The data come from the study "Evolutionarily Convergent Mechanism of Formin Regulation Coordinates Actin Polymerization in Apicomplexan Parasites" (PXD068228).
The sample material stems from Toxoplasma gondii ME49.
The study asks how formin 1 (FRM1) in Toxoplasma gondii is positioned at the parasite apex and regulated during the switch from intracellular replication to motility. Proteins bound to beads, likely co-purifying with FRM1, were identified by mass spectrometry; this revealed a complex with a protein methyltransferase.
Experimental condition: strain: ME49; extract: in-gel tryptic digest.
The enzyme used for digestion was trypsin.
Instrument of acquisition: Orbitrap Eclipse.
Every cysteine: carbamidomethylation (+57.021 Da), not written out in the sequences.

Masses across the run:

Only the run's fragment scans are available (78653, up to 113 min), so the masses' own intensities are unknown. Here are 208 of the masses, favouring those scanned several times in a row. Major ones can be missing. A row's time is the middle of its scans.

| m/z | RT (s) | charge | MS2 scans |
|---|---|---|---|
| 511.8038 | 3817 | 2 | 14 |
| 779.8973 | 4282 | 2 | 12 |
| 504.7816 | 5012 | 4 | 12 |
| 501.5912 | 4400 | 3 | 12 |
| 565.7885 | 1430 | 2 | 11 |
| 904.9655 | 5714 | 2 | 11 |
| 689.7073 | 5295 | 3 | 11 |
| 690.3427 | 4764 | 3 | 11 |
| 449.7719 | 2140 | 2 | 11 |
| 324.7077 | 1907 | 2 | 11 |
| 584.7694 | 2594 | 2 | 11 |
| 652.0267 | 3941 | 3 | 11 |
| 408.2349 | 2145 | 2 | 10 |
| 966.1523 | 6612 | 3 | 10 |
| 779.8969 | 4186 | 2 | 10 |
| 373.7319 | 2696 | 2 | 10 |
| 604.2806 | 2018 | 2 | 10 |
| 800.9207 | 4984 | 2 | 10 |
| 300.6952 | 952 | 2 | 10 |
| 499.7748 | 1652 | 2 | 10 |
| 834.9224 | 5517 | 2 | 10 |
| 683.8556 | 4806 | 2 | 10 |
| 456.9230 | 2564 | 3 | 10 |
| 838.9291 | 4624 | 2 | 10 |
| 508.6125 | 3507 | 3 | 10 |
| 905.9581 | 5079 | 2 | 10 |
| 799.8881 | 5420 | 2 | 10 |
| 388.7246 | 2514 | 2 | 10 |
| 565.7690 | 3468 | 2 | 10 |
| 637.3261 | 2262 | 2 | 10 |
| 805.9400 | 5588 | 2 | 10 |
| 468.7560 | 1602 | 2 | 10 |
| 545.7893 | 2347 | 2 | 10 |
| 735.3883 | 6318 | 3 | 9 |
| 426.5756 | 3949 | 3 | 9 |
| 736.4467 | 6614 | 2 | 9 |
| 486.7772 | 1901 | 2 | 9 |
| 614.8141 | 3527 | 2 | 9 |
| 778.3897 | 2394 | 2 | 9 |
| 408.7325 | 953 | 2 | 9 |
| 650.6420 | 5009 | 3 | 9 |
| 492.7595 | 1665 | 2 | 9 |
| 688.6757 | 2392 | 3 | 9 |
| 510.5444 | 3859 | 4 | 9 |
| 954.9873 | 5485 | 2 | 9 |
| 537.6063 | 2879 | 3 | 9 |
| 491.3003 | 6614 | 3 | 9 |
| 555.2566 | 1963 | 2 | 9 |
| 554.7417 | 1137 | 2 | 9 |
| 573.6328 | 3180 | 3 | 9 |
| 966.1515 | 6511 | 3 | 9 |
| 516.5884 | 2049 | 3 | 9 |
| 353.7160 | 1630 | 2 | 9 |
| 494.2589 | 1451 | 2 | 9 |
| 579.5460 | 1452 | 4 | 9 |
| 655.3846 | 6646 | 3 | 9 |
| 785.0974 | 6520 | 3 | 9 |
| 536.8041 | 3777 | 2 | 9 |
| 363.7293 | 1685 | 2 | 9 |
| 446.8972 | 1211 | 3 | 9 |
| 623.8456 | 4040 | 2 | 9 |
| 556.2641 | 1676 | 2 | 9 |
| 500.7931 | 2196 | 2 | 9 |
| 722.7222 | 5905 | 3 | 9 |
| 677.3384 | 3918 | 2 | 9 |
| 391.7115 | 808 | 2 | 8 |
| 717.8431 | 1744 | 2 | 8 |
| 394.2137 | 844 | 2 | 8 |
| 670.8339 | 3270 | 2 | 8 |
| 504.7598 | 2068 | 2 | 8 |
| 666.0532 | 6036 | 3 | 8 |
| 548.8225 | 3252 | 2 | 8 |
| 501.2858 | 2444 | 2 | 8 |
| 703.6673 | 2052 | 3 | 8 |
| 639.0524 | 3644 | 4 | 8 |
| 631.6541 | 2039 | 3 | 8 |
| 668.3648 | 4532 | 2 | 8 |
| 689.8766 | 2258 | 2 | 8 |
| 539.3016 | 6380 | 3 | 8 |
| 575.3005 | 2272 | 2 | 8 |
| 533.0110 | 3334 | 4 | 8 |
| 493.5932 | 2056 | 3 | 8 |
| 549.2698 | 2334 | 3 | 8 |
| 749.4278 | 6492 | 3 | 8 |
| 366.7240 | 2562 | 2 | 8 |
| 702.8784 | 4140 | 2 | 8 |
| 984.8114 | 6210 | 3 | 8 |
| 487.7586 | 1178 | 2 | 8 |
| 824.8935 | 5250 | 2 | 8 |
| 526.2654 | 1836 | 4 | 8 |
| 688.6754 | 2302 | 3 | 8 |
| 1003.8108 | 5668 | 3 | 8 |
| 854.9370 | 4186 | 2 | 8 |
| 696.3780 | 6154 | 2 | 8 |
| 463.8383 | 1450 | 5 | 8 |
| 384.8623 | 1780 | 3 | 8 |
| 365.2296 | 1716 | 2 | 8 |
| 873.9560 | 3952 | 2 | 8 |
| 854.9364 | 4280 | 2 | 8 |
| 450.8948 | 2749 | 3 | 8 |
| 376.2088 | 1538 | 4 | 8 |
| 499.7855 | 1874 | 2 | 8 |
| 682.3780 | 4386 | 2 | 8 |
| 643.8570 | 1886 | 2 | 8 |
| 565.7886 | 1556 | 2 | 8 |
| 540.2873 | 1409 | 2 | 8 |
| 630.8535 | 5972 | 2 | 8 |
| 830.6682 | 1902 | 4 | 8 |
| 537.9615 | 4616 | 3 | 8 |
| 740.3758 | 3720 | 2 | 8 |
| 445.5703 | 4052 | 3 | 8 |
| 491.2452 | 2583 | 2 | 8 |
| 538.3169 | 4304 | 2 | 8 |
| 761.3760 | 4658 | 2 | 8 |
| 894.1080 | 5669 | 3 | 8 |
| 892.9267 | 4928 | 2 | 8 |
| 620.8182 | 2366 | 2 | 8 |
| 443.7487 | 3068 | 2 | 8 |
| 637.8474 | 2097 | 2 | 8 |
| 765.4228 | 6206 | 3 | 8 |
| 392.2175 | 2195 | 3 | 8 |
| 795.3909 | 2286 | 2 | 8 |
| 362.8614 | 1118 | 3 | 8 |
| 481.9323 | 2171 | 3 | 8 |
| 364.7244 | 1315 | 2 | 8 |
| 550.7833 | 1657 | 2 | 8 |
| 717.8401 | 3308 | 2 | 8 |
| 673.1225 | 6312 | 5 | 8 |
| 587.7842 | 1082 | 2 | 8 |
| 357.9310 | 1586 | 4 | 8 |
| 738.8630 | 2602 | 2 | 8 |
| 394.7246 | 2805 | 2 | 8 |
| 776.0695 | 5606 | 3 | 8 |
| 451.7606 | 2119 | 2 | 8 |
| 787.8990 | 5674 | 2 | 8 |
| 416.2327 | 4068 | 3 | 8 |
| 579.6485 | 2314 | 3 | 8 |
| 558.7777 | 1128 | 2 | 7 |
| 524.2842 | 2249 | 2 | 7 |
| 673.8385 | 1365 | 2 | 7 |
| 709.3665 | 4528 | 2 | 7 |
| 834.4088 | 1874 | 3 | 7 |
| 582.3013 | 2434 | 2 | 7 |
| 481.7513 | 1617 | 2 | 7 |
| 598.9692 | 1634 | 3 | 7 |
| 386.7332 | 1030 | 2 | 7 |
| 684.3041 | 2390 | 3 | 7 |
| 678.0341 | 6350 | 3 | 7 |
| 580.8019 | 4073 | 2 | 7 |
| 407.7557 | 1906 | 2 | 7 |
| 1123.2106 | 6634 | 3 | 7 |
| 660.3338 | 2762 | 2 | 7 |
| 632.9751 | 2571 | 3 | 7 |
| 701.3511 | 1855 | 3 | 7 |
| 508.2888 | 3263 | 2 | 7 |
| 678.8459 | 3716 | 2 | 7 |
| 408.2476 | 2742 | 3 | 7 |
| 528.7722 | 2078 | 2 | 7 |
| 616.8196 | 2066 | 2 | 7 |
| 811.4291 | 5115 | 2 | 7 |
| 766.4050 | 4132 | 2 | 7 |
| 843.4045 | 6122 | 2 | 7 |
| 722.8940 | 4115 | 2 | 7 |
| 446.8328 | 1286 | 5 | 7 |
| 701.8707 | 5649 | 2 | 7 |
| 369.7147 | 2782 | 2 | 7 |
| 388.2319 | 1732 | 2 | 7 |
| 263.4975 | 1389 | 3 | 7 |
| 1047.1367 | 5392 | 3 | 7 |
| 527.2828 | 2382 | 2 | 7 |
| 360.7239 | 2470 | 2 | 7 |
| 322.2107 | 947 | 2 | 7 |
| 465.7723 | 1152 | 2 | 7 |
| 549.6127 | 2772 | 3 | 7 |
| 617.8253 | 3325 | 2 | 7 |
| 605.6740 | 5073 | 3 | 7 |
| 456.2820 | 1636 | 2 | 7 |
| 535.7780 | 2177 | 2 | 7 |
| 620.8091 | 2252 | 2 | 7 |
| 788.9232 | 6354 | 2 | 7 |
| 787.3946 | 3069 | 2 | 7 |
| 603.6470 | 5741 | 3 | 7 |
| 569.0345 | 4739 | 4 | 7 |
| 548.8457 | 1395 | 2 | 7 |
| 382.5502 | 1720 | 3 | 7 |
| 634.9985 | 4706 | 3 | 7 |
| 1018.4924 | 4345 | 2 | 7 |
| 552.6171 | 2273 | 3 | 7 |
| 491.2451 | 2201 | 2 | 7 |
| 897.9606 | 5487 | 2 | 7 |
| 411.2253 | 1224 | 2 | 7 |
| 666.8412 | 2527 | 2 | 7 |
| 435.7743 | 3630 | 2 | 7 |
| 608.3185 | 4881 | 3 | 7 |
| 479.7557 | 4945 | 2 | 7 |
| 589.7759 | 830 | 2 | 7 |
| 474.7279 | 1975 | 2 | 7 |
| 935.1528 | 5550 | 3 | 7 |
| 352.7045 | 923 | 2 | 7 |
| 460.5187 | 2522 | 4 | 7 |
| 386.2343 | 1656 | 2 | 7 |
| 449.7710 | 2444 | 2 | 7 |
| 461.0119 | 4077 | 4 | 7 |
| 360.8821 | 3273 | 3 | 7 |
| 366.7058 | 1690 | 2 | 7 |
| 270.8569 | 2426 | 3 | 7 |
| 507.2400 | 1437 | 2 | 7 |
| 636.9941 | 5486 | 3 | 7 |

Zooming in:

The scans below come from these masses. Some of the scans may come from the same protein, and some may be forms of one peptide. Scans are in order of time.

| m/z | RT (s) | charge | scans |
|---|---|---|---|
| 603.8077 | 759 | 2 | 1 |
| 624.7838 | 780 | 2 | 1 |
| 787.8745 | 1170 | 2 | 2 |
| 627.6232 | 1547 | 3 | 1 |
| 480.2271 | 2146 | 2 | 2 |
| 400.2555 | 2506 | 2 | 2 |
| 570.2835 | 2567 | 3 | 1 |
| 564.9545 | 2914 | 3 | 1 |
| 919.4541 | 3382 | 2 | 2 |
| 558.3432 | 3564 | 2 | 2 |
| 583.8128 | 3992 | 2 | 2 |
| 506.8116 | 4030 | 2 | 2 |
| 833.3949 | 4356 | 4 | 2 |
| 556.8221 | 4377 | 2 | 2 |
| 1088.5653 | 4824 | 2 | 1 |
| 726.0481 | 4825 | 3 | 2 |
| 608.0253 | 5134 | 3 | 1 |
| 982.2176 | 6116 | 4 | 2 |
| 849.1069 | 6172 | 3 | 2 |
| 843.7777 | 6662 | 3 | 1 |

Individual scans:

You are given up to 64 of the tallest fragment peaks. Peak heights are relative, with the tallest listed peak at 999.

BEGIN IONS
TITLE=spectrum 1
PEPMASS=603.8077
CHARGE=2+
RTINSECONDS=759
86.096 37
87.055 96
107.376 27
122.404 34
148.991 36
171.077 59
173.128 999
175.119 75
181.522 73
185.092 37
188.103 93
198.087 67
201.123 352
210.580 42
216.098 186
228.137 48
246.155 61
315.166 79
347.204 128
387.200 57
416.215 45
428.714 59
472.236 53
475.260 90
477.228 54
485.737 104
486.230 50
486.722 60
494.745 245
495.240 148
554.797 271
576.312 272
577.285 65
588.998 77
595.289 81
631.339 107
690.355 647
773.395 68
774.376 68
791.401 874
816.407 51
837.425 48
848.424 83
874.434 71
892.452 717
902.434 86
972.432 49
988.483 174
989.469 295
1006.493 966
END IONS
Candidate: SLNTTNTQTAR
Chance of being right: 99%
Assignments: 86.096 (immonium L/I), 87.055 (immonium N), 173.128 (a2), 175.119 (y1), 188.103 (int. NT-CO), 198.087 (int. NT-H2O), 201.123 (b2), 216.098 (int. NT), 246.155 (y2), 315.166 (b3), 347.204 (y3), 387.200 (y7-H2O 2+), 416.215 (b4), 475.260 (y4), 494.745 (y9-H2O 2+), 495.240 (y9-NH3 2+), 576.312 (y5), 595.289 (p-NH3 2+), 690.355 (y6), 773.395 (y7-H2O), 774.376 (y7-NH3), 791.401 (y7), 874.434 (y8-H2O), 892.452 (y8), 988.483 (y9-H2O), 989.469 (y9-NH3), 1006.493 (y9)

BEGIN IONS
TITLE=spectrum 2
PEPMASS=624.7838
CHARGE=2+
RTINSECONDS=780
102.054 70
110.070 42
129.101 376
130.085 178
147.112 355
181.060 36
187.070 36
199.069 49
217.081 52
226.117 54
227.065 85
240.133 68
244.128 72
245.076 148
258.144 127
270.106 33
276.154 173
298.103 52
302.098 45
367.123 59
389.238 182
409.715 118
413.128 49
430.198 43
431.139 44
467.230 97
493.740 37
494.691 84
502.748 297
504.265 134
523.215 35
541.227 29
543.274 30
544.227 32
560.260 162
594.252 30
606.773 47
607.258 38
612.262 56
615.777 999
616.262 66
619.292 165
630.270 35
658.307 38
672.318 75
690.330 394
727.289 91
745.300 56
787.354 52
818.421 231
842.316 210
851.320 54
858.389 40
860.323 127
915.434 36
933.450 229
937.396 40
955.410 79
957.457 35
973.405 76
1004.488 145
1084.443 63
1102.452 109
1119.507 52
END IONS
Candidate: EDADKADDLEK
Chance of being right: 99%
Assignments: 102.054 (a1), 129.101 (y1-H2O), 130.085 (y1-NH3), 147.112 (y1), 187.070 (int. DA), 217.081 (a2), 227.065 (b2-H2O), 244.128 (int. DK), 245.076 (b2), 258.144 (y2-H2O), 276.154 (y2), 298.103 (b3-H2O), 302.098 (int. DAD), 389.238 (y3), 409.715 (y7 2+), 413.128 (b4-H2O), 431.139 (b4), 467.230 (y8 2+), 493.740 (y9-H2O 2+), 502.748 (y9 2+), 504.265 (y4), 541.227 (b5-H2O), 560.260 (y10 2+), 612.262 (b6-H2O), 615.777 (p-H2O 2+), 616.262 (p-NH3 2+), 619.292 (y5), 630.270 (b6), 672.318 (y6-H2O), 690.330 (y6), 727.289 (b7-H2O), 745.300 (b7), 818.421 (y7), 842.316 (b8-H2O), 860.323 (b8), 915.434 (y8-H2O), 933.450 (y8), 973.405 (b9), 1004.488 (y9), 1084.443 (b10-H2O), 1102.452 (b10), 1119.507 (y10)

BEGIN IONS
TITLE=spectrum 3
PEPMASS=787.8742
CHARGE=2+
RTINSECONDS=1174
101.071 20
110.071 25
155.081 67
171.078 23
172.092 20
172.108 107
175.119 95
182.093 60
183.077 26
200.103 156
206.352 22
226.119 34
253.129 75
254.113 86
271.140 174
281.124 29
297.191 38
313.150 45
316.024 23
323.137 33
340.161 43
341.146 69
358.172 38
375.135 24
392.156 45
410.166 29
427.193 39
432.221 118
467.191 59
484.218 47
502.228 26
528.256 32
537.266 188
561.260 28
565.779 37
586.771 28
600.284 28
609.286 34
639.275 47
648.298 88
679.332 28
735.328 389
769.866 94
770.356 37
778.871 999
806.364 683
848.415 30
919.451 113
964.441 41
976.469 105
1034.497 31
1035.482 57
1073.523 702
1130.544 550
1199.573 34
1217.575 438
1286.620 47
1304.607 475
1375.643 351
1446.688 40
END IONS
Candidate: QAASSGPGLASSEGAER
Chance of being right: 99%
Assignments: 101.071 (a1), 155.081 (int. GP), 172.108 (a2), 175.119 (y1), 182.093 (b2-H2O), 183.077 (b2-NH3), 200.103 (b2), 253.129 (b3-H2O), 254.113 (b3-NH3), 271.140 (b3), 340.161 (b4-H2O), 341.146 (b4-NH3), 358.172 (b4), 427.193 (b5-H2O), 432.221 (y4), 484.218 (b6-H2O), 502.228 (b6), 528.256 (y11-H2O 2+), 537.266 (y11 2+), 561.260 (y5), 565.779 (y12 2+), 600.284 (y13-H2O 2+), 609.286 (y13 2+), 639.275 (b8-NH3), 648.298 (y6), 735.328 (y7), 778.871 (p-H2O 2+), 806.364 (y8), 919.451 (y9), 976.469 (y10), 1073.523 (y11), 1130.544 (y12), 1199.573 (y13-H2O), 1217.575 (y13), 1304.607 (y14), 1375.643 (y15), 1446.688 (y16)

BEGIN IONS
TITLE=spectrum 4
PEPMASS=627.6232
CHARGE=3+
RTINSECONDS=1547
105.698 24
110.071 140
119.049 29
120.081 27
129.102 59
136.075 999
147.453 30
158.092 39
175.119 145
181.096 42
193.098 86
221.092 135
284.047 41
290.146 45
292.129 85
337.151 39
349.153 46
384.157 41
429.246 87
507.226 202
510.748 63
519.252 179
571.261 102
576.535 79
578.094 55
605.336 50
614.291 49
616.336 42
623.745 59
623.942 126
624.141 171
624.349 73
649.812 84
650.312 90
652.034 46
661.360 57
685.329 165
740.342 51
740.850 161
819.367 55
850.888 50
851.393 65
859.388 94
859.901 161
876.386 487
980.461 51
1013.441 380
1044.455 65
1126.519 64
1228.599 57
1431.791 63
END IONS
Candidate: YGYQAATLHGGQDQTDR
Chance of being right: 99%
Assignments: 110.071 (immonium H), 136.075 (immonium Y), 158.092 (y1-NH3), 175.119 (y1), 193.098 (a2), 221.092 (b2), 290.146 (y2), 292.129 (int. YQ), 349.153 (int. GYQ), 384.157 (b3), 507.226 (y9 2+), 519.252 (y4), 614.291 (y11 2+), 649.812 (y12 2+), 650.312 (y12 2+ isotope), 685.329 (y13 2+), 740.342 (y14-H2O 2+), 740.850 (y14-NH3 2+), 819.367 (y7), 850.888 (y16-NH3 2+), 851.393 (b8-NH3), 859.388 (y16 2+), 876.386 (y8), 1013.441 (y9), 1126.519 (y10)

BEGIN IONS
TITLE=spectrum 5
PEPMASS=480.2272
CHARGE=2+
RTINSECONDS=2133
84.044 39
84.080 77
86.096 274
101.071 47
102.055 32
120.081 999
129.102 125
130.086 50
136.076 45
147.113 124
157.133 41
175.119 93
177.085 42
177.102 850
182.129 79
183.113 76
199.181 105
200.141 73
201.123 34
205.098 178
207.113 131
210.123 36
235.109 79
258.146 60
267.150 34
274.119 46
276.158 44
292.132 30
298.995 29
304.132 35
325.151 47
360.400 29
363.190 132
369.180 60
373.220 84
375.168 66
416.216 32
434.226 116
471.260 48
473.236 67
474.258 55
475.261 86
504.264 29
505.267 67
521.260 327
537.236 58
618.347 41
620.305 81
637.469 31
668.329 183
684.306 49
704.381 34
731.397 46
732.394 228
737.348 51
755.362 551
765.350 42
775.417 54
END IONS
Candidate: GFSFSASEK
Chance of being right: 99%
Assignments: 84.044 (immonium E-H2O), 84.080 (immonium K-NH3), 102.055 (immonium E), 120.081 (immonium F), 129.102 (y1-H2O), 130.086 (y1-NH3), 147.113 (y1), 177.102 (a2), 205.098 (b2), 207.113 (int. FS-CO), 235.109 (int. FS), 258.146 (y2-H2O), 274.119 (b3-H2O), 276.158 (y2), 292.132 (b3), 363.190 (y3), 369.180 (y7-H2O 2+), 416.216 (y4-H2O), 434.226 (y4), 521.260 (y5), 668.329 (y6), 684.306 (b7), 737.348 (y7-H2O), 755.362 (y7)

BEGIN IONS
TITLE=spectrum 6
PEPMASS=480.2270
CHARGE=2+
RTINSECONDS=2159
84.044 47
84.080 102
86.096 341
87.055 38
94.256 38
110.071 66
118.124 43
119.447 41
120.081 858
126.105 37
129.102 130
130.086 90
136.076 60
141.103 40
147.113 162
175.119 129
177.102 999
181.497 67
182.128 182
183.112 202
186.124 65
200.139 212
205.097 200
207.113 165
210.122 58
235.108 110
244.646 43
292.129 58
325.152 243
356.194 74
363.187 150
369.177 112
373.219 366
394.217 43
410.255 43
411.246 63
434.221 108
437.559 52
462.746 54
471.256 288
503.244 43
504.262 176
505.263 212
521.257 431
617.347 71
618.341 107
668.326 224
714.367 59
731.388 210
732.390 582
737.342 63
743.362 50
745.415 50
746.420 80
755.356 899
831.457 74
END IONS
Same precursor as scan 5 and at about the same time. Recurring here: scan 5's b2, b3, y1, y3, y4, y5, y6 and y7.
Candidate: GFSFSASEK
Chance of being right: 99%
Assignments: 84.044 (immonium E-H2O), 84.080 (immonium K-NH3), 120.081 (immonium F), 129.102 (y1-H2O), 130.086 (y1-NH3), 147.113 (y1), 177.102 (a2), 205.097 (b2), 207.113 (int. FS-CO), 235.108 (int. FS), 292.129 (b3), 363.187 (y3), 369.177 (y7-H2O 2+), 434.221 (y4), 503.244 (y5-H2O), 521.257 (y5), 668.326 (y6), 737.342 (y7-H2O), 755.356 (y7)
Probable second peptide in the scan: QVNLMPTR, charge 2, m/z 479.76; its peaks: 175.119 (y1), 373.219 (y3), 504.262 (y4), 617.347 (y5), 731.388 (y6)

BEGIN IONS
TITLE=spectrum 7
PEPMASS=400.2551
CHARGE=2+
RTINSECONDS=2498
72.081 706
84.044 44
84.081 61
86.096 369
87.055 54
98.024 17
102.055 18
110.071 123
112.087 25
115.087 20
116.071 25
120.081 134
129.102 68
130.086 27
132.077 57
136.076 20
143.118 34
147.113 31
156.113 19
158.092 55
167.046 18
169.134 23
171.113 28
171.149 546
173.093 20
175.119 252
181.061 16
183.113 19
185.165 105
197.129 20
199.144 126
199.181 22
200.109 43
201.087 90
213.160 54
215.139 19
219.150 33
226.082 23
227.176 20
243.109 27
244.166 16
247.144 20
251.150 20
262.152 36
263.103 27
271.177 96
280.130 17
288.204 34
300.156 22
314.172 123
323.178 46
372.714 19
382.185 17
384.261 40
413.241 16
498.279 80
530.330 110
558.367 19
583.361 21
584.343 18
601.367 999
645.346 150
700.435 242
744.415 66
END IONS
Candidate: VVAELLR
Chance of being right: 99%
Assignments: 72.081 (immonium V), 84.044 (immonium E-H2O), 86.096 (immonium L/I), 102.055 (immonium E), 112.087 (immonium R-NH3), 143.118 (int. VA-CO), 158.092 (y1-NH3), 171.113 (int. VA), 171.149 (a2), 173.093 (int. AE-CO), 175.119 (y1), 199.144 (b2), 199.181 (int. LL-CO), 201.087 (int. AE), 227.176 (int. LL), 271.177 (y2-NH3), 288.204 (y2), 300.156 (int. VAE), 314.172 (int. AEL), 384.261 (y3-NH3), 413.241 (int. VAEL), 530.330 (y4), 583.361 (y5-H2O), 584.343 (y5-NH3), 601.367 (y5), 700.435 (y6)

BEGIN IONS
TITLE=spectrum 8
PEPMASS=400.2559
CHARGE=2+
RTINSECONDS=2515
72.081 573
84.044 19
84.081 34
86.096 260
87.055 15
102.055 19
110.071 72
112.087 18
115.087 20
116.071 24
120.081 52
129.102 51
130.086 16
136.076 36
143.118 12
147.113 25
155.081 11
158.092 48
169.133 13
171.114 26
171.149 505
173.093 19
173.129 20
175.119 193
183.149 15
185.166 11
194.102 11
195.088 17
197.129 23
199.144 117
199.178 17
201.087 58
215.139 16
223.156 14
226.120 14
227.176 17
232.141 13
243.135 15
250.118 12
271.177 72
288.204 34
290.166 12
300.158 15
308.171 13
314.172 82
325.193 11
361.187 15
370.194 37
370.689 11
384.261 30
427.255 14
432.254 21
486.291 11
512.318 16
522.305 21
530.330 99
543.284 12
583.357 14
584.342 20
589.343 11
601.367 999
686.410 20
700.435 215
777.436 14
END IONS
Same precursor as scan 7 and at about the same time. Shared peaks include scan 7's b2, y1, y2, y4, y5 and y6.
Candidate: VVAELLR
Chance of being right: 99%
Assignments: 72.081 (immonium V), 84.044 (immonium E-H2O), 86.096 (immonium L/I), 102.055 (immonium E), 112.087 (immonium R-NH3), 143.118 (int. VA-CO), 158.092 (y1-NH3), 171.114 (int. VA), 171.149 (a2), 173.093 (int. AE-CO), 175.119 (y1), 199.144 (b2), 201.087 (int. AE), 215.139 (int. EL-CO), 227.176 (int. LL), 243.135 (int. EL), 271.177 (y2-NH3), 288.204 (y2), 300.158 (int. VAE), 314.172 (int. AEL), 384.261 (y3-NH3), 427.255 (int. AELL), 512.318 (y4-H2O), 530.330 (y4), 583.357 (y5-H2O), 584.342 (y5-NH3), 601.367 (y5), 700.435 (y6)

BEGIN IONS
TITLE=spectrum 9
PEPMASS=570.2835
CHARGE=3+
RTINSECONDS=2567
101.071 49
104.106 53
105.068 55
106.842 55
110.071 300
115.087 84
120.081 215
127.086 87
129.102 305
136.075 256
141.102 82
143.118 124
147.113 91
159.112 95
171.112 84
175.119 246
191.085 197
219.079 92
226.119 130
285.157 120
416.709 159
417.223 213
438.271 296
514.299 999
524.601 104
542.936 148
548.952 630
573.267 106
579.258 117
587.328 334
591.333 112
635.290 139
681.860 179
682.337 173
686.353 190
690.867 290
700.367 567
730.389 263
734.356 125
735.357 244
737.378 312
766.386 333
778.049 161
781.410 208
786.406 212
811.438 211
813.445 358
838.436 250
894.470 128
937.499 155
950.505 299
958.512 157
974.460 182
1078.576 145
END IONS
Candidate: M[Oxidation]AQNAVQHIADPIER
Chance of being right: 90%
Assignments: 101.071 (immonium Q), 110.071 (immonium H), 175.119 (y1), 191.085 (a2), 219.079 (b2), 285.157 (int. NAV), 514.299 (y4), 548.952 (p-CH4SO 3+), 681.860 (y12 2+), 700.367 (y6), 737.378 (y13-NH3 2+), 781.410 (y14 2+), 813.445 (y7), 950.505 (y8)

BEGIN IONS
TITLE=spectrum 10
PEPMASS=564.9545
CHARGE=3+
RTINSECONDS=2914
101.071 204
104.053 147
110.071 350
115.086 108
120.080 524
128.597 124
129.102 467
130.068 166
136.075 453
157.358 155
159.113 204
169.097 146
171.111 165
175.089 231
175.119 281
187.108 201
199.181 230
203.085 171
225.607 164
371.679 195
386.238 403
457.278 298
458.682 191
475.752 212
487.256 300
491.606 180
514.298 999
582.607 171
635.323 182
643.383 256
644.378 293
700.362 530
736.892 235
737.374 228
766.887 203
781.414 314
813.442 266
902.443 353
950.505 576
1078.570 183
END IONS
Against scan 9, the neutral mass is about 15.99 Da lighter. Shared peaks include scan 9's y1, y4, y6, y7, y8 and y14 2+.
Candidate: MAQNAVQHIADPIER
Chance of being right: 99%
Assignments: 101.071 (immonium Q), 104.053 (immonium M), 110.071 (immonium H), 171.111 (int. AV), 175.089 (a2), 175.119 (y1), 203.085 (b2), 475.752 (y8 2+), 514.298 (y4), 700.362 (y6), 736.892 (y13-H2O 2+), 737.374 (y13-NH3 2+), 781.414 (y14 2+), 813.442 (y7), 950.505 (y8), 1078.570 (y9)

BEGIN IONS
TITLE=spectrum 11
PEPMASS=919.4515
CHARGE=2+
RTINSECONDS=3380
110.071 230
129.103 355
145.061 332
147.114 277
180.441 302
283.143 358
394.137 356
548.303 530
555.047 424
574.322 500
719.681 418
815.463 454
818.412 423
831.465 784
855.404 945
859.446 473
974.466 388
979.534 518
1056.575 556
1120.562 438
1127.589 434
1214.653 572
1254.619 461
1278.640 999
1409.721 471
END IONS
Candidate: SGSQSLSASM[Oxidation]ALQANLEK
Chance of being right: 90%
Assignments: 129.103 (y1-H2O), 145.061 (b2), 147.114 (y1), 574.322 (y5), 815.463 (y7), 1056.575 (y10-CH4SO), 1120.562 (y10), 1278.640 (y12)

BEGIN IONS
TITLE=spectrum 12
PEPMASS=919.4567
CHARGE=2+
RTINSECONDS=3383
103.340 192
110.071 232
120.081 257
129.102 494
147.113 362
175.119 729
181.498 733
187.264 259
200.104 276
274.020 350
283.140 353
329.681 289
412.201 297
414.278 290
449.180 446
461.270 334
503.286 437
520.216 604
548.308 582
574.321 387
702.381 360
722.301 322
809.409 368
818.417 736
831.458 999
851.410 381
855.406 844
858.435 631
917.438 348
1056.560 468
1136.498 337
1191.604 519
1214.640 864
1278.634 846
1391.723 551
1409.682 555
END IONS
Same precursor as scan 11 and at about the same time. Shared peaks include that scan's y1, y5 and y12.
Candidate: SGSQSLSASM[Oxidation]ALQANLEK
Chance of being right: 90%
Assignments: 129.102 (y1-H2O), 147.113 (y1), 503.286 (y4), 574.321 (y5), 702.381 (y6), 1191.604 (y11), 1214.640 (y12-CH4SO), 1278.634 (y12), 1391.723 (y13)

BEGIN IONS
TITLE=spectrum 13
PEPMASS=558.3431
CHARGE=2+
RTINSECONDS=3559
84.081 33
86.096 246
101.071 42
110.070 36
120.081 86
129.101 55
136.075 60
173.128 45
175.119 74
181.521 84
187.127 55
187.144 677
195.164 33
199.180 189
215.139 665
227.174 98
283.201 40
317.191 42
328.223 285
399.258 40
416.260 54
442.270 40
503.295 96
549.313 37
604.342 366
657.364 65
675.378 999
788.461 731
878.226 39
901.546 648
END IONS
Candidate: TLLIATSVAAR
Chance of being right: 99%
Assignments: 86.096 (immonium L/I), 175.119 (y1), 187.144 (a2), 199.180 (int. LL-CO), 215.139 (b2), 227.174 (int. LL), 317.191 (y3), 328.223 (b3), 399.258 (int. LIAT), 416.260 (y4), 442.270 (y9-H2O 2+), 503.295 (y5), 604.342 (y6), 657.364 (y7-H2O), 675.378 (y7), 788.461 (y8), 901.546 (y9)

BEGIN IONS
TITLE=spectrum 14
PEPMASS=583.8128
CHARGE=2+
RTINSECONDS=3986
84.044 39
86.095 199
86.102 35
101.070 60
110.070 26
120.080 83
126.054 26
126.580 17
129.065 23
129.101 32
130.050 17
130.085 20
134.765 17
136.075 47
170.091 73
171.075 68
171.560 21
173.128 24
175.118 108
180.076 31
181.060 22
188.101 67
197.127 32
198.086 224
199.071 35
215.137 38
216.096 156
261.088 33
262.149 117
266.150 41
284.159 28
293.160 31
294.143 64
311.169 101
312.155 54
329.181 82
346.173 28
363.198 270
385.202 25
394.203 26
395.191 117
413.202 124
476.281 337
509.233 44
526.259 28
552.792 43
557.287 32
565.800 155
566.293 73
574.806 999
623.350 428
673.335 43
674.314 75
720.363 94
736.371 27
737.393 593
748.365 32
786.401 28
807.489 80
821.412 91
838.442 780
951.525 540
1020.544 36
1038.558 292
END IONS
Candidate: QSLTNFLTSR
Chance of being right: 99%
Assignments: 84.044 (immonium Q-NH3), 86.095 (immonium L/I), 101.070 (a1), 120.080 (immonium F), 175.118 (y1), 188.101 (a2), 197.127 (int. LT-H2O), 198.086 (b2-H2O), 199.071 (b2-NH3), 215.137 (int. LT), 216.096 (b2), 262.149 (y2), 311.169 (b3-H2O), 312.155 (b3-NH3), 329.181 (b3), 346.173 (y3-NH3), 363.198 (y3), 413.202 (b4-NH3), 476.281 (y4), 526.259 (b5-H2O), 574.806 (p-H2O 2+), 623.350 (y5), 673.335 (b6-H2O), 674.314 (b6-NH3), 720.363 (y6-NH3), 737.393 (y6), 821.412 (y7-NH3), 838.442 (y7), 951.525 (y8), 1020.544 (y9-H2O), 1038.558 (y9)

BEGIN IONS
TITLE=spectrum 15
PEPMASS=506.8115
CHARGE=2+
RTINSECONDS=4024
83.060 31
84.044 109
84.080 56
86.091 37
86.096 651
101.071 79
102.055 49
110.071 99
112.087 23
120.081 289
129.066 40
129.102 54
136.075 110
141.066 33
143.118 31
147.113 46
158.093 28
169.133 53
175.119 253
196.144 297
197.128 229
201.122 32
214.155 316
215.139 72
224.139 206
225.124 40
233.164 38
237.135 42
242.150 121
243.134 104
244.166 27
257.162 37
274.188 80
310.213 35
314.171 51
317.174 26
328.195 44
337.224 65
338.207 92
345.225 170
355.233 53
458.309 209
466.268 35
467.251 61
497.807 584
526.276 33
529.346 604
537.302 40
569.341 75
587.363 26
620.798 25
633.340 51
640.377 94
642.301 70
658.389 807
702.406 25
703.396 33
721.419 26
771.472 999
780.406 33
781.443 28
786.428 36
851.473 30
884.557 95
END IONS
Candidate: QLLEALAVR
Chance of being right: 99%
Assignments: 84.044 (immonium E-H2O), 86.096 (immonium L/I), 101.071 (a1), 102.055 (immonium E), 112.087 (immonium R-NH3), 158.093 (y1-NH3), 175.119 (y1), 214.155 (a2), 215.139 (int. LE-CO), 224.139 (b2-H2O), 225.124 (b2-NH3), 242.150 (b2), 243.134 (int. LE), 257.162 (y2-NH3), 274.188 (y2), 314.171 (int. LEA), 328.195 (y3-NH3), 337.224 (b3-H2O), 338.207 (b3-NH3), 345.225 (y3), 355.233 (b3), 458.309 (y4), 466.268 (b4-H2O), 467.251 (b4-NH3), 497.807 (p-H2O 2+), 529.346 (y5), 537.302 (b5-H2O), 640.377 (y6-H2O), 658.389 (y6), 721.419 (b7-H2O), 771.472 (y7), 884.557 (y8)

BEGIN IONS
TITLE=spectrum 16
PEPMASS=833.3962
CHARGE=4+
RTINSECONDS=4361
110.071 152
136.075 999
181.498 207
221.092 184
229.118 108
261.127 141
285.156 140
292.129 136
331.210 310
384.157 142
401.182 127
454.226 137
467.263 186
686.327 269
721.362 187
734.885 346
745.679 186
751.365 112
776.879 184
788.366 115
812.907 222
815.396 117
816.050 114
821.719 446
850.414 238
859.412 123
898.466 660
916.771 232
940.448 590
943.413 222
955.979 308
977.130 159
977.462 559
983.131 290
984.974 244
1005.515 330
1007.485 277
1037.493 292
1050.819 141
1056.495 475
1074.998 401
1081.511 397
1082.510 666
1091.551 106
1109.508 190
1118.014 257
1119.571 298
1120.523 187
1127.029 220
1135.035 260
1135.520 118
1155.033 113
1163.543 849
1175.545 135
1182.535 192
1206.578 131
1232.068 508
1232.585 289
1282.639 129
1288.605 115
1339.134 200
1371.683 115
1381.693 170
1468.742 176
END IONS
Against scan 4, the neutral mass is about 1449.71 Da heavier. Recurring here: that scan's b2 and b3. Shifted by that mass, divided by the ion's charge: scan 4's y9 2+ to 1232.068 (y21 2+ here), y11 2+ to 1339.134 (y23 2+ here).
Candidate: YGYQAATLHGGQDQTDREFTIQEFQDGVR
Chance of being right: 90%
Assignments: 110.071 (immonium H), 136.075 (immonium Y), 221.092 (b2), 292.129 (int. YQ), 331.210 (y3), 384.157 (b3), 721.362 (y6), 812.907 (y13 2+), 821.719 (y21 3+), 850.414 (y7), 859.412 (y22 3+), 916.771 (y24 3+), 940.448 (y25 3+), 983.131 (y26 3+), 984.974 (y16 2+), 1037.493 (y27 3+), 1056.495 (y28 3+), 1091.551 (y9), 1135.035 (y19 2+), 1155.033 (y20-NH3 2+), 1163.543 (y20 2+), 1232.068 (y21 2+), 1288.605 (y22 2+), 1339.134 (y23 2+)

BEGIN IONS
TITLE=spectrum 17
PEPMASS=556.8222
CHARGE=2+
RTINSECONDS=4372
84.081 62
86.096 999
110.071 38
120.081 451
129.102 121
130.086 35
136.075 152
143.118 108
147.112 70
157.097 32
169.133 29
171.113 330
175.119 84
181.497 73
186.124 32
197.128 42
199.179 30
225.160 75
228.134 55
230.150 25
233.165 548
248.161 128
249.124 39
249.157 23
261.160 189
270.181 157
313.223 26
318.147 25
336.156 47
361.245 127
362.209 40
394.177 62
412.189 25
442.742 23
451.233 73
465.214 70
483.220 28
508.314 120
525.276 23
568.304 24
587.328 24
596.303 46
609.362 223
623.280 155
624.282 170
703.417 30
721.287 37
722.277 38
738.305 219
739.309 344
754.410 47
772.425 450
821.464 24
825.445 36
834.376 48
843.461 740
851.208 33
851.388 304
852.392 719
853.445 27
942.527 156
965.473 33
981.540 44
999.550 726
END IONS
Candidate: IGVAYTFLTK
Chance of being right: 99%
Assignments: 84.081 (immonium K-NH3), 86.096 (immonium L/I), 120.081 (immonium F), 129.102 (y1-H2O), 130.086 (y1-NH3), 136.075 (immonium Y), 143.118 (a2), 147.112 (y1), 157.097 (int. GV), 171.113 (b2), 228.134 (int. GVA), 230.150 (y2-H2O), 233.165 (int. FL-CO), 248.161 (y2), 249.124 (int. TF), 261.160 (int. FL), 270.181 (b3), 318.147 (int. AYT-H2O), 336.156 (int. AYT), 361.245 (y3), 362.209 (int. TFL), 394.177 (int. YTF-H2O), 412.189 (int. YTF), 483.220 (int. AYTF), 508.314 (y4), 609.362 (y5), 754.410 (y6-H2O), 772.425 (y6), 825.445 (y7-H2O), 843.461 (y7), 942.527 (y8), 981.540 (y9-H2O), 999.550 (y9)

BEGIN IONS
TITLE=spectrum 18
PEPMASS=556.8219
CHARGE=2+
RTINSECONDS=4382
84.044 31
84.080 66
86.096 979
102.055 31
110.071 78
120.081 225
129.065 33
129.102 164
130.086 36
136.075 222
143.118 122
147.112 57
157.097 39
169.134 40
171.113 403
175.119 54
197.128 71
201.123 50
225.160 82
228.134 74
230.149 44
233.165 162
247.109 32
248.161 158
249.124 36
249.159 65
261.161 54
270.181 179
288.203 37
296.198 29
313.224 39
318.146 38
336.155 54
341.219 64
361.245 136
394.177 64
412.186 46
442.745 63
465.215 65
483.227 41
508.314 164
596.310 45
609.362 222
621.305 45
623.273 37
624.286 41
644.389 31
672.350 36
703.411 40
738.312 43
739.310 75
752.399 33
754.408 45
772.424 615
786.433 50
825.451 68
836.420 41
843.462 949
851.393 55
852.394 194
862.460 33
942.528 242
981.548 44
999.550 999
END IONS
The same precursor as scan 17 and at about the same time. Shared peaks include that scan's y2, y3, y4, y5, y6, y7, y8 and y9.
Candidate: IGVAYTFLTK
Chance of being right: 99%
Assignments: 84.080 (immonium K-NH3), 86.096 (immonium L/I), 120.081 (immonium F), 129.102 (y1-H2O), 130.086 (y1-NH3), 136.075 (immonium Y), 143.118 (a2), 147.112 (y1), 157.097 (int. GV), 171.113 (b2), 228.134 (int. GVA), 230.149 (y2-H2O), 233.165 (int. FL-CO), 248.161 (y2), 249.124 (int. TF), 261.161 (int. FL), 270.181 (b3), 313.224 (a4), 318.146 (int. AYT-H2O), 336.155 (int. AYT), 341.219 (b4), 361.245 (y3), 394.177 (int. YTF-H2O), 412.186 (int. YTF), 483.227 (int. AYTF), 508.314 (y4), 609.362 (y5), 752.399 (b7), 754.408 (y6-H2O), 772.424 (y6), 825.451 (y7-H2O), 843.462 (y7), 942.528 (y8), 981.548 (y9-H2O), 999.550 (y9)

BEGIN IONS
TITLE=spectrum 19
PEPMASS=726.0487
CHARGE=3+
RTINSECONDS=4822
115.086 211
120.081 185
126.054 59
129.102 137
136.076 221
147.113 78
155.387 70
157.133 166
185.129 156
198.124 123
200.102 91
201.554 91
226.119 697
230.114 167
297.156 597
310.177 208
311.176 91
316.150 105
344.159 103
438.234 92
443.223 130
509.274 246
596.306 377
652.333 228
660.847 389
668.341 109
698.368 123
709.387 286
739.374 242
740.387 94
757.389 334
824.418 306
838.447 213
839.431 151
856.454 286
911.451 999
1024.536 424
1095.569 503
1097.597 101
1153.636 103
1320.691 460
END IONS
Candidate: ALTQSGQAVPQALSDLSAQYK
Chance of being right: 99%
Assignments: 129.102 (y1-H2O), 136.076 (immonium Y), 147.113 (y1), 157.133 (a2), 185.129 (b2), 198.124 (int. PQ-CO), 200.102 (int. QA), 226.119 (int. PQ), 230.114 (int. TQ), 297.156 (int. PQA), 310.177 (y2), 316.150 (int. LSD), 344.159 (int. SGQA), 438.234 (y3), 509.274 (y4), 596.306 (y5), 652.333 (y12-NH3 2+), 660.847 (y12 2+), 668.341 (b7-H2O), 709.387 (y6), 739.374 (b8-H2O), 757.389 (b8), 824.418 (y7), 838.447 (y16 2+), 839.431 (b9-NH3), 856.454 (b9), 911.451 (y8), 1024.536 (y9), 1095.569 (y10), 1320.691 (y12)

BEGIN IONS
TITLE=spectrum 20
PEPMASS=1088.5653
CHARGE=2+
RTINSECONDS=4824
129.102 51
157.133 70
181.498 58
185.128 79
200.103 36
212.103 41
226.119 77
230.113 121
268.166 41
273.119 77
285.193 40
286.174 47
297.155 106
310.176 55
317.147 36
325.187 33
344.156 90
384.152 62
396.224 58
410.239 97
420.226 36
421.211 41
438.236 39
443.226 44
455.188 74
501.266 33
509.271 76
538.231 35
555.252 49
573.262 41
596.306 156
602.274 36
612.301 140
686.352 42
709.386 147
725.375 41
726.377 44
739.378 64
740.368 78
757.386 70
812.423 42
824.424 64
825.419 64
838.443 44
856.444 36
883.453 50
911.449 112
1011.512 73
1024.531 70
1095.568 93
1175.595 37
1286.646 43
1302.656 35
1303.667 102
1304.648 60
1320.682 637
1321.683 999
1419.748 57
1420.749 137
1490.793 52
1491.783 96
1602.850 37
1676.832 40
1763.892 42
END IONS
Same neutral mass as scan 19, at another charge and at about the same time. Shared peaks include that scan's y5, y6, y7, y8, y9, y10, y12 and y16 2+.
Candidate: ALTQSGQAVPQALSDLSAQYK
Chance of being right: 99%
Assignments: 129.102 (y1-H2O), 157.133 (a2), 185.128 (b2), 200.103 (int. QA), 212.103 (int. TQ-H2O), 226.119 (int. PQ), 230.113 (int. TQ), 268.166 (b3-H2O), 273.119 (int. QSG), 286.174 (b3), 297.155 (int. PQA), 310.176 (y2), 317.147 (int. TQS), 325.187 (int. VPQ), 344.156 (int. SGQA), 396.224 (b4-H2O), 410.239 (int. PQAL), 420.226 (y3-H2O), 421.211 (y3-NH3), 438.236 (y3), 501.266 (b5), 509.271 (y4), 596.306 (y5), 612.301 (int. PQALSD), 686.352 (b7), 709.386 (y6), 739.378 (b8-H2O), 740.368 (b8-NH3), 757.386 (b8), 824.424 (y7), 838.443 (y16 2+), 856.444 (b9), 911.449 (y8), 1024.531 (y9), 1095.568 (y10), 1302.656 (y12-H2O), 1303.667 (y12-NH3), 1320.682 (y12), 1321.683 (y12 isotope), 1419.748 (y13), 1490.793 (y14)

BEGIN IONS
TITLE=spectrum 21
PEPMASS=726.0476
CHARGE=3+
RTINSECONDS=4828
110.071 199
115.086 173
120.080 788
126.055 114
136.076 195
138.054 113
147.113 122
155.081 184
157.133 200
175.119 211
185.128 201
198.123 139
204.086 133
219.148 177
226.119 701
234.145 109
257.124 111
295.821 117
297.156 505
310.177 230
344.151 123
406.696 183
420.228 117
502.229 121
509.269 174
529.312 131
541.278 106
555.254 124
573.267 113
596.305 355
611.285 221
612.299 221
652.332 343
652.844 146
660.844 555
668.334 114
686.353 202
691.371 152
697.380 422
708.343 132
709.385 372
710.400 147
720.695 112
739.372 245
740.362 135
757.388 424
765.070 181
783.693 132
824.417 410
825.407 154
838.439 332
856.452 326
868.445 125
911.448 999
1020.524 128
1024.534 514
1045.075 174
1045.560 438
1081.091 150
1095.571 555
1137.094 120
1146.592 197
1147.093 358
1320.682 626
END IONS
Same precursor as scan 19 and at about the same time. The peaks in common include that scan's y6, y7, y8, y9, y10, y12, y12 2+ and y16 2+.
Candidate: ALTQSGQAVPQALSDLSAQYK
Chance of being right: 99%
Assignments: 136.076 (immonium Y), 147.113 (y1), 157.133 (a2), 185.128 (b2), 198.123 (int. PQ-CO), 226.119 (int. PQ), 257.124 (int. GQA), 297.156 (int. PQA), 310.177 (y2), 420.228 (y3-H2O), 509.269 (y4), 596.305 (y5), 612.299 (int. PQALSD), 652.332 (y12-NH3 2+), 660.844 (y12 2+), 668.334 (b7-H2O), 686.353 (b7), 691.371 (y6-H2O), 709.385 (y6), 739.372 (b8-H2O), 740.362 (b8-NH3), 757.388 (b8), 824.417 (y7), 838.439 (y16 2+), 856.452 (b9), 911.448 (y8), 1024.534 (y9), 1095.571 (y10), 1320.682 (y12)

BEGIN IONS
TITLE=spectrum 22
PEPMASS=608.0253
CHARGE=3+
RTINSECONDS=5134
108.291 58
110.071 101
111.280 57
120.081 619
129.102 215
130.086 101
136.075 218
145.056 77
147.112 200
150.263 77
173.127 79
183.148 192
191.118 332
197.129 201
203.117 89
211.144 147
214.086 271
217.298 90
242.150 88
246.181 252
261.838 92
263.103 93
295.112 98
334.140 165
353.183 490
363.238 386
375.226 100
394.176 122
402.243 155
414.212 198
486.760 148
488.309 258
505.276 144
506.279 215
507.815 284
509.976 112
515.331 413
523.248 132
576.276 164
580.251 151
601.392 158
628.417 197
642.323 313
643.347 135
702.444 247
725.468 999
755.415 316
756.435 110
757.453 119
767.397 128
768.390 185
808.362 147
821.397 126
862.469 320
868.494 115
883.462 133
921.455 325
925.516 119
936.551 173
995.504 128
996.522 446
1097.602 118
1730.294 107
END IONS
Candidate: YLHVEIIGATPIIVQR
Chance of being right: 99%
Assignments: 110.071 (immonium H), 136.075 (immonium Y), 242.150 (int. IGA), 363.238 (y6 2+), 402.243 (y3), 414.212 (b3), 515.331 (y4), 628.417 (y5), 642.323 (b5), 725.468 (y6), 755.415 (b6), 868.494 (b7), 925.516 (b8), 1097.602 (b10)

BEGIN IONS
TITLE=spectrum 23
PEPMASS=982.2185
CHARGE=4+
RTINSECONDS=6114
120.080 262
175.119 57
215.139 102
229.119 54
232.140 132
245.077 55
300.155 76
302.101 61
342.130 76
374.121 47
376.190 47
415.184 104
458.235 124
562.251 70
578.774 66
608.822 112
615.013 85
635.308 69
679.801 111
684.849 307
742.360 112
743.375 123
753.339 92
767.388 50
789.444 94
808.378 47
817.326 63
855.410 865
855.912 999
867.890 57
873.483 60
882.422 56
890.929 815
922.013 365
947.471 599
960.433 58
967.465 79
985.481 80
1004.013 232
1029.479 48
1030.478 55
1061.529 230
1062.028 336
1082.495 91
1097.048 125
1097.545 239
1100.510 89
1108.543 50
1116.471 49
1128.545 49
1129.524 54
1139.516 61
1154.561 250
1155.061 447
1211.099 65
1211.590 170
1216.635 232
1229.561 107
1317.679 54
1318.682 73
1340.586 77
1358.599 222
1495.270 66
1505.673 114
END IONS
Candidate: ELGLEKDAEDEEFLDADLLAPEDVLGPSGDREPEGR
Chance of being right: 99%
Assignments: 120.080 (immonium F), 175.119 (y1), 215.139 (a2), 229.119 (int. LD), 232.140 (y2), 245.077 (int. ED), 300.155 (b3), 302.101 (int. DAD), 342.130 (int. PED), 374.121 (int. EDE), 376.190 (int. FLD), 415.184 (int. LDAD), 458.235 (y4), 578.774 (y11 2+), 635.308 (y12 2+), 679.801 (b12 2+), 684.849 (y13 2+), 742.360 (y14 2+), 743.375 (y6), 753.339 (b13 2+), 767.388 (b7-H2O), 855.410 (y16 2+), 855.912 (y16 2+ isotope), 882.422 (y17-NH3 2+), 890.929 (y17 2+), 947.471 (y18 2+), 960.433 (b17 2+), 967.465 (b9-H2O), 985.481 (b9), 1004.013 (y19 2+), 1061.529 (y20 2+), 1062.028 (y20 2+ isotope), 1082.495 (b10-H2O), 1097.048 (y21 2+), 1097.545 (y21 2+ isotope), 1100.510 (b10), 1139.516 (y11-NH3), 1154.561 (y22 2+), 1155.061 (y22 2+ isotope), 1211.099 (y23 2+), 1229.561 (b11), 1340.586 (b12-H2O), 1358.599 (b12), 1505.673 (b13)

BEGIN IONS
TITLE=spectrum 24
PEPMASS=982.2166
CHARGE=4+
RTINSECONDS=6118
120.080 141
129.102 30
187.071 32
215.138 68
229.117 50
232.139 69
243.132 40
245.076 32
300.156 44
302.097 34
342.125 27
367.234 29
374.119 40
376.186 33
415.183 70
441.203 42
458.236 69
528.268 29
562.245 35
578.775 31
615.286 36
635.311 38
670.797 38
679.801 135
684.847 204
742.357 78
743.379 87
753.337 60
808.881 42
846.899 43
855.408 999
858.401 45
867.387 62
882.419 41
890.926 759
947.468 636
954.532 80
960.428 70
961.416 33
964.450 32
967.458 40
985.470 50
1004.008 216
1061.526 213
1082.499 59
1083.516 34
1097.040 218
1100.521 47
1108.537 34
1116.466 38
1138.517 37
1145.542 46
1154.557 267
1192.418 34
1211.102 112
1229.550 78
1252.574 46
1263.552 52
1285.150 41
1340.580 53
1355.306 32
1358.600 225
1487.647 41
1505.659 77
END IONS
Same precursor as scan 23 and at about the same time. Shared peaks include that scan's y16 2+, y17 2+, y18 2+, y19 2+, y20 2+, y21 2+, y22 2+ and y23 2+.
Candidate: ELGLEKDAEDEEFLDADLLAPEDVLGPSGDREPEGR
Chance of being right: 99%
Assignments: 120.080 (immonium F), 187.071 (int. DA), 215.138 (a2), 229.117 (int. LD), 232.139 (y2), 243.132 (b2), 245.076 (int. ED), 300.156 (b3), 302.097 (int. DAD), 367.234 (int. VLGP), 374.119 (int. EDE), 376.186 (int. FLD), 415.183 (int. LDAD), 441.203 (y4-NH3), 458.236 (y4), 578.775 (y11 2+), 615.286 (b11 2+), 635.311 (y12 2+), 670.797 (b12-H2O 2+), 679.801 (b12 2+), 684.847 (y13 2+), 742.357 (y14 2+), 743.379 (y6), 753.337 (b13 2+), 846.899 (y16-NH3 2+), 855.408 (y16 2+), 858.401 (y7), 867.387 (b15 2+), 882.419 (y17-NH3 2+), 890.926 (y17 2+), 947.468 (y18 2+), 960.428 (b17 2+), 967.458 (b9-H2O), 985.470 (b9), 1004.008 (y19 2+), 1061.526 (y20 2+), 1082.499 (b10-H2O), 1097.040 (y21 2+), 1100.521 (b10), 1138.517 (y11-H2O), 1145.542 (y22-H2O 2+), 1154.557 (y22 2+), 1211.102 (y23 2+), 1229.550 (b11), 1252.574 (y12-NH3), 1340.580 (b12-H2O), 1358.600 (b12), 1487.647 (b13-H2O), 1505.659 (b13)

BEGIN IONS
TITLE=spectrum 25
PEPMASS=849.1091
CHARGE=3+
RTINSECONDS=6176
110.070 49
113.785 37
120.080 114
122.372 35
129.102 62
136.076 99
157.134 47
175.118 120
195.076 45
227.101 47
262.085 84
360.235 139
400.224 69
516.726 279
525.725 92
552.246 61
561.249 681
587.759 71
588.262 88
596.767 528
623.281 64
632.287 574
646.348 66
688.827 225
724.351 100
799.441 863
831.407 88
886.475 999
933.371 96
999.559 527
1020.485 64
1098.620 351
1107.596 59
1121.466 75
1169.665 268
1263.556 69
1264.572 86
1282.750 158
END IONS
Candidate: NM[Oxidation]SSQTAQSVAAALAVLSPANATLGR
Chance of being right: 90%
Assignments: 175.118 (y1), 262.085 (b2), 400.224 (y8 2+), 799.441 (y8), 886.475 (y9), 933.371 (b9-H2O), 999.559 (y10), 1098.620 (y11), 1169.665 (y12), 1263.556 (b13), 1282.750 (y13)

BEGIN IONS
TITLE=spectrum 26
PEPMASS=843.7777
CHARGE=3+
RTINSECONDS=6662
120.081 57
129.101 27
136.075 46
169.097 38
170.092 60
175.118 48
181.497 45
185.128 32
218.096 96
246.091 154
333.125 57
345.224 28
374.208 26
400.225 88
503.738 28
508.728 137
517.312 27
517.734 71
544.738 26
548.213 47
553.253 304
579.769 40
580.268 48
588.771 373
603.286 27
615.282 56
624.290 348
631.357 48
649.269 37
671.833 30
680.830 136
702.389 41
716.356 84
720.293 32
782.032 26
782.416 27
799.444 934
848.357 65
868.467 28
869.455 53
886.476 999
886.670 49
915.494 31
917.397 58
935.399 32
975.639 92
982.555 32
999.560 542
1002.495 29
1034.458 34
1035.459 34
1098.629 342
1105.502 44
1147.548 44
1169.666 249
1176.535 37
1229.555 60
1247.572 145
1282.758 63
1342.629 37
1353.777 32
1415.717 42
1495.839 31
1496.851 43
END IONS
Relative to scan 25, this peptide measures about 15.99 Da lighter. Shared peaks include that scan's y1, y8, y8 2+, y9, y10, y11, y12 and y13. Shifted by that mass: scan 25's b2 to 246.091, b13 to 1247.572.
Candidate: NMSSQTAQSVAAALAVLSPANATLGR
Chance of being right: 99%
Assignments: 169.097 (int. PA), 175.118 (y1), 185.128 (int. AL), 218.096 (a2), 246.091 (b2), 333.125 (b3), 345.224 (y3), 400.225 (y8 2+), 517.312 (y5), 548.213 (b5), 631.357 (y6), 649.269 (b6), 702.389 (y7), 720.293 (b7), 782.416 (y8-NH3), 799.444 (y8), 848.357 (b8), 868.467 (y9-H2O), 869.455 (y9-NH3), 886.476 (y9), 935.399 (b9), 982.555 (y21-H2O 2+), 999.560 (y10), 1034.458 (b10), 1035.459 (b10 isotope), 1098.629 (y11), 1105.502 (b11), 1169.666 (y12), 1176.535 (b12), 1229.555 (b13-H2O), 1247.572 (b13), 1282.758 (y13), 1342.629 (b14-H2O), 1353.777 (y14), 1495.839 (y16), 1496.851 (y16 isotope)

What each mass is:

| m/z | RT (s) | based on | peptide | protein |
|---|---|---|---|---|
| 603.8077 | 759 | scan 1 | SLNTTNTQTAR | RNA helicase (S8GJH3) |
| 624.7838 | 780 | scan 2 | EDADKADDLEK | RNA helicase (S8GJH3) |
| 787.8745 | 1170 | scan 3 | QAASSGPGLASSEGAER | RNA helicase (S8GJH3) |
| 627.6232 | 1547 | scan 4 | YGYQAATLHGGQDQTDR | RNA helicase (S8GJH3) |
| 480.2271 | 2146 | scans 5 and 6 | GFSFSASEK | RNA helicase (S8GJH3) |
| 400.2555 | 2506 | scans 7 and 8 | VVAELLR | RNA helicase (S8GJH3) |
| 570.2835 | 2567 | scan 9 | M[Oxidation]AQNAVQHIADPIER | RNA helicase (S8GJH3) |
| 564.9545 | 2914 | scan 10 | MAQNAVQHIADPIER | RNA helicase (S8GJH3) |
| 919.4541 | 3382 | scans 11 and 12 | SGSQSLSASM[Oxidation]ALQANLEK | RNA helicase (S8GJH3) |
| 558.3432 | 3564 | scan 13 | TLLIATSVAAR | RNA helicase (S8GJH3) |
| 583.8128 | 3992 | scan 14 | QSLTNFLTSR | RNA helicase (S8GJH3) |
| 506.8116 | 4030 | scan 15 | QLLEALAVR | RNA helicase (S8GJH3) |
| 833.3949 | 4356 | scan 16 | YGYQAATLHGGQDQTDREFTIQEFQDGVR | RNA helicase (S8GJH3) |
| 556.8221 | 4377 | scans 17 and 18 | IGVAYTFLTK | RNA helicase (S8GJH3) |
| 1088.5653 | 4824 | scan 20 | ALTQSGQAVPQALSDLSAQYK | RNA helicase (S8GJH3) |
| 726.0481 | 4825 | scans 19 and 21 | ALTQSGQAVPQALSDLSAQYK | RNA helicase (S8GJH3) |
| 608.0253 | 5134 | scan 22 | YLHVEIIGATPIIVQR | RNA helicase (S8GJH3) |
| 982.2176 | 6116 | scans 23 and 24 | ELGLEKDAEDEEFLDADLLAPEDVLGPSGDREPEGR | RNA helicase (S8GJH3) |
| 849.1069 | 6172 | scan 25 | NM[Oxidation]SSQTAQSVAAALAVLSPANATLGR | RNA helicase (S8GJH3) |
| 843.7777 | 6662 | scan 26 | NMSSQTAQSVAAALAVLSPANATLGR | RNA helicase (S8GJH3) |

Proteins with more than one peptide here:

- Scans 1, 2, 3, 4, 5, 6, 7, 8, 9, 10, 11, 12, 13, 14, 15, 16, 17, 18, 19, 20, 21, 22, 23, 24, 25 and 26: 17 peptides of RNA helicase (TGME49_221660, S8GJH3). These scans cover residues 1285-1324, 1359-1400, 1422-1430, 1443-1478, 1525-1541, 1544-1550, 1591-1605, 1614-1623, 1680-1697, 1700-1725, 1799-1814 and 1821-1840 of its 1850 residues.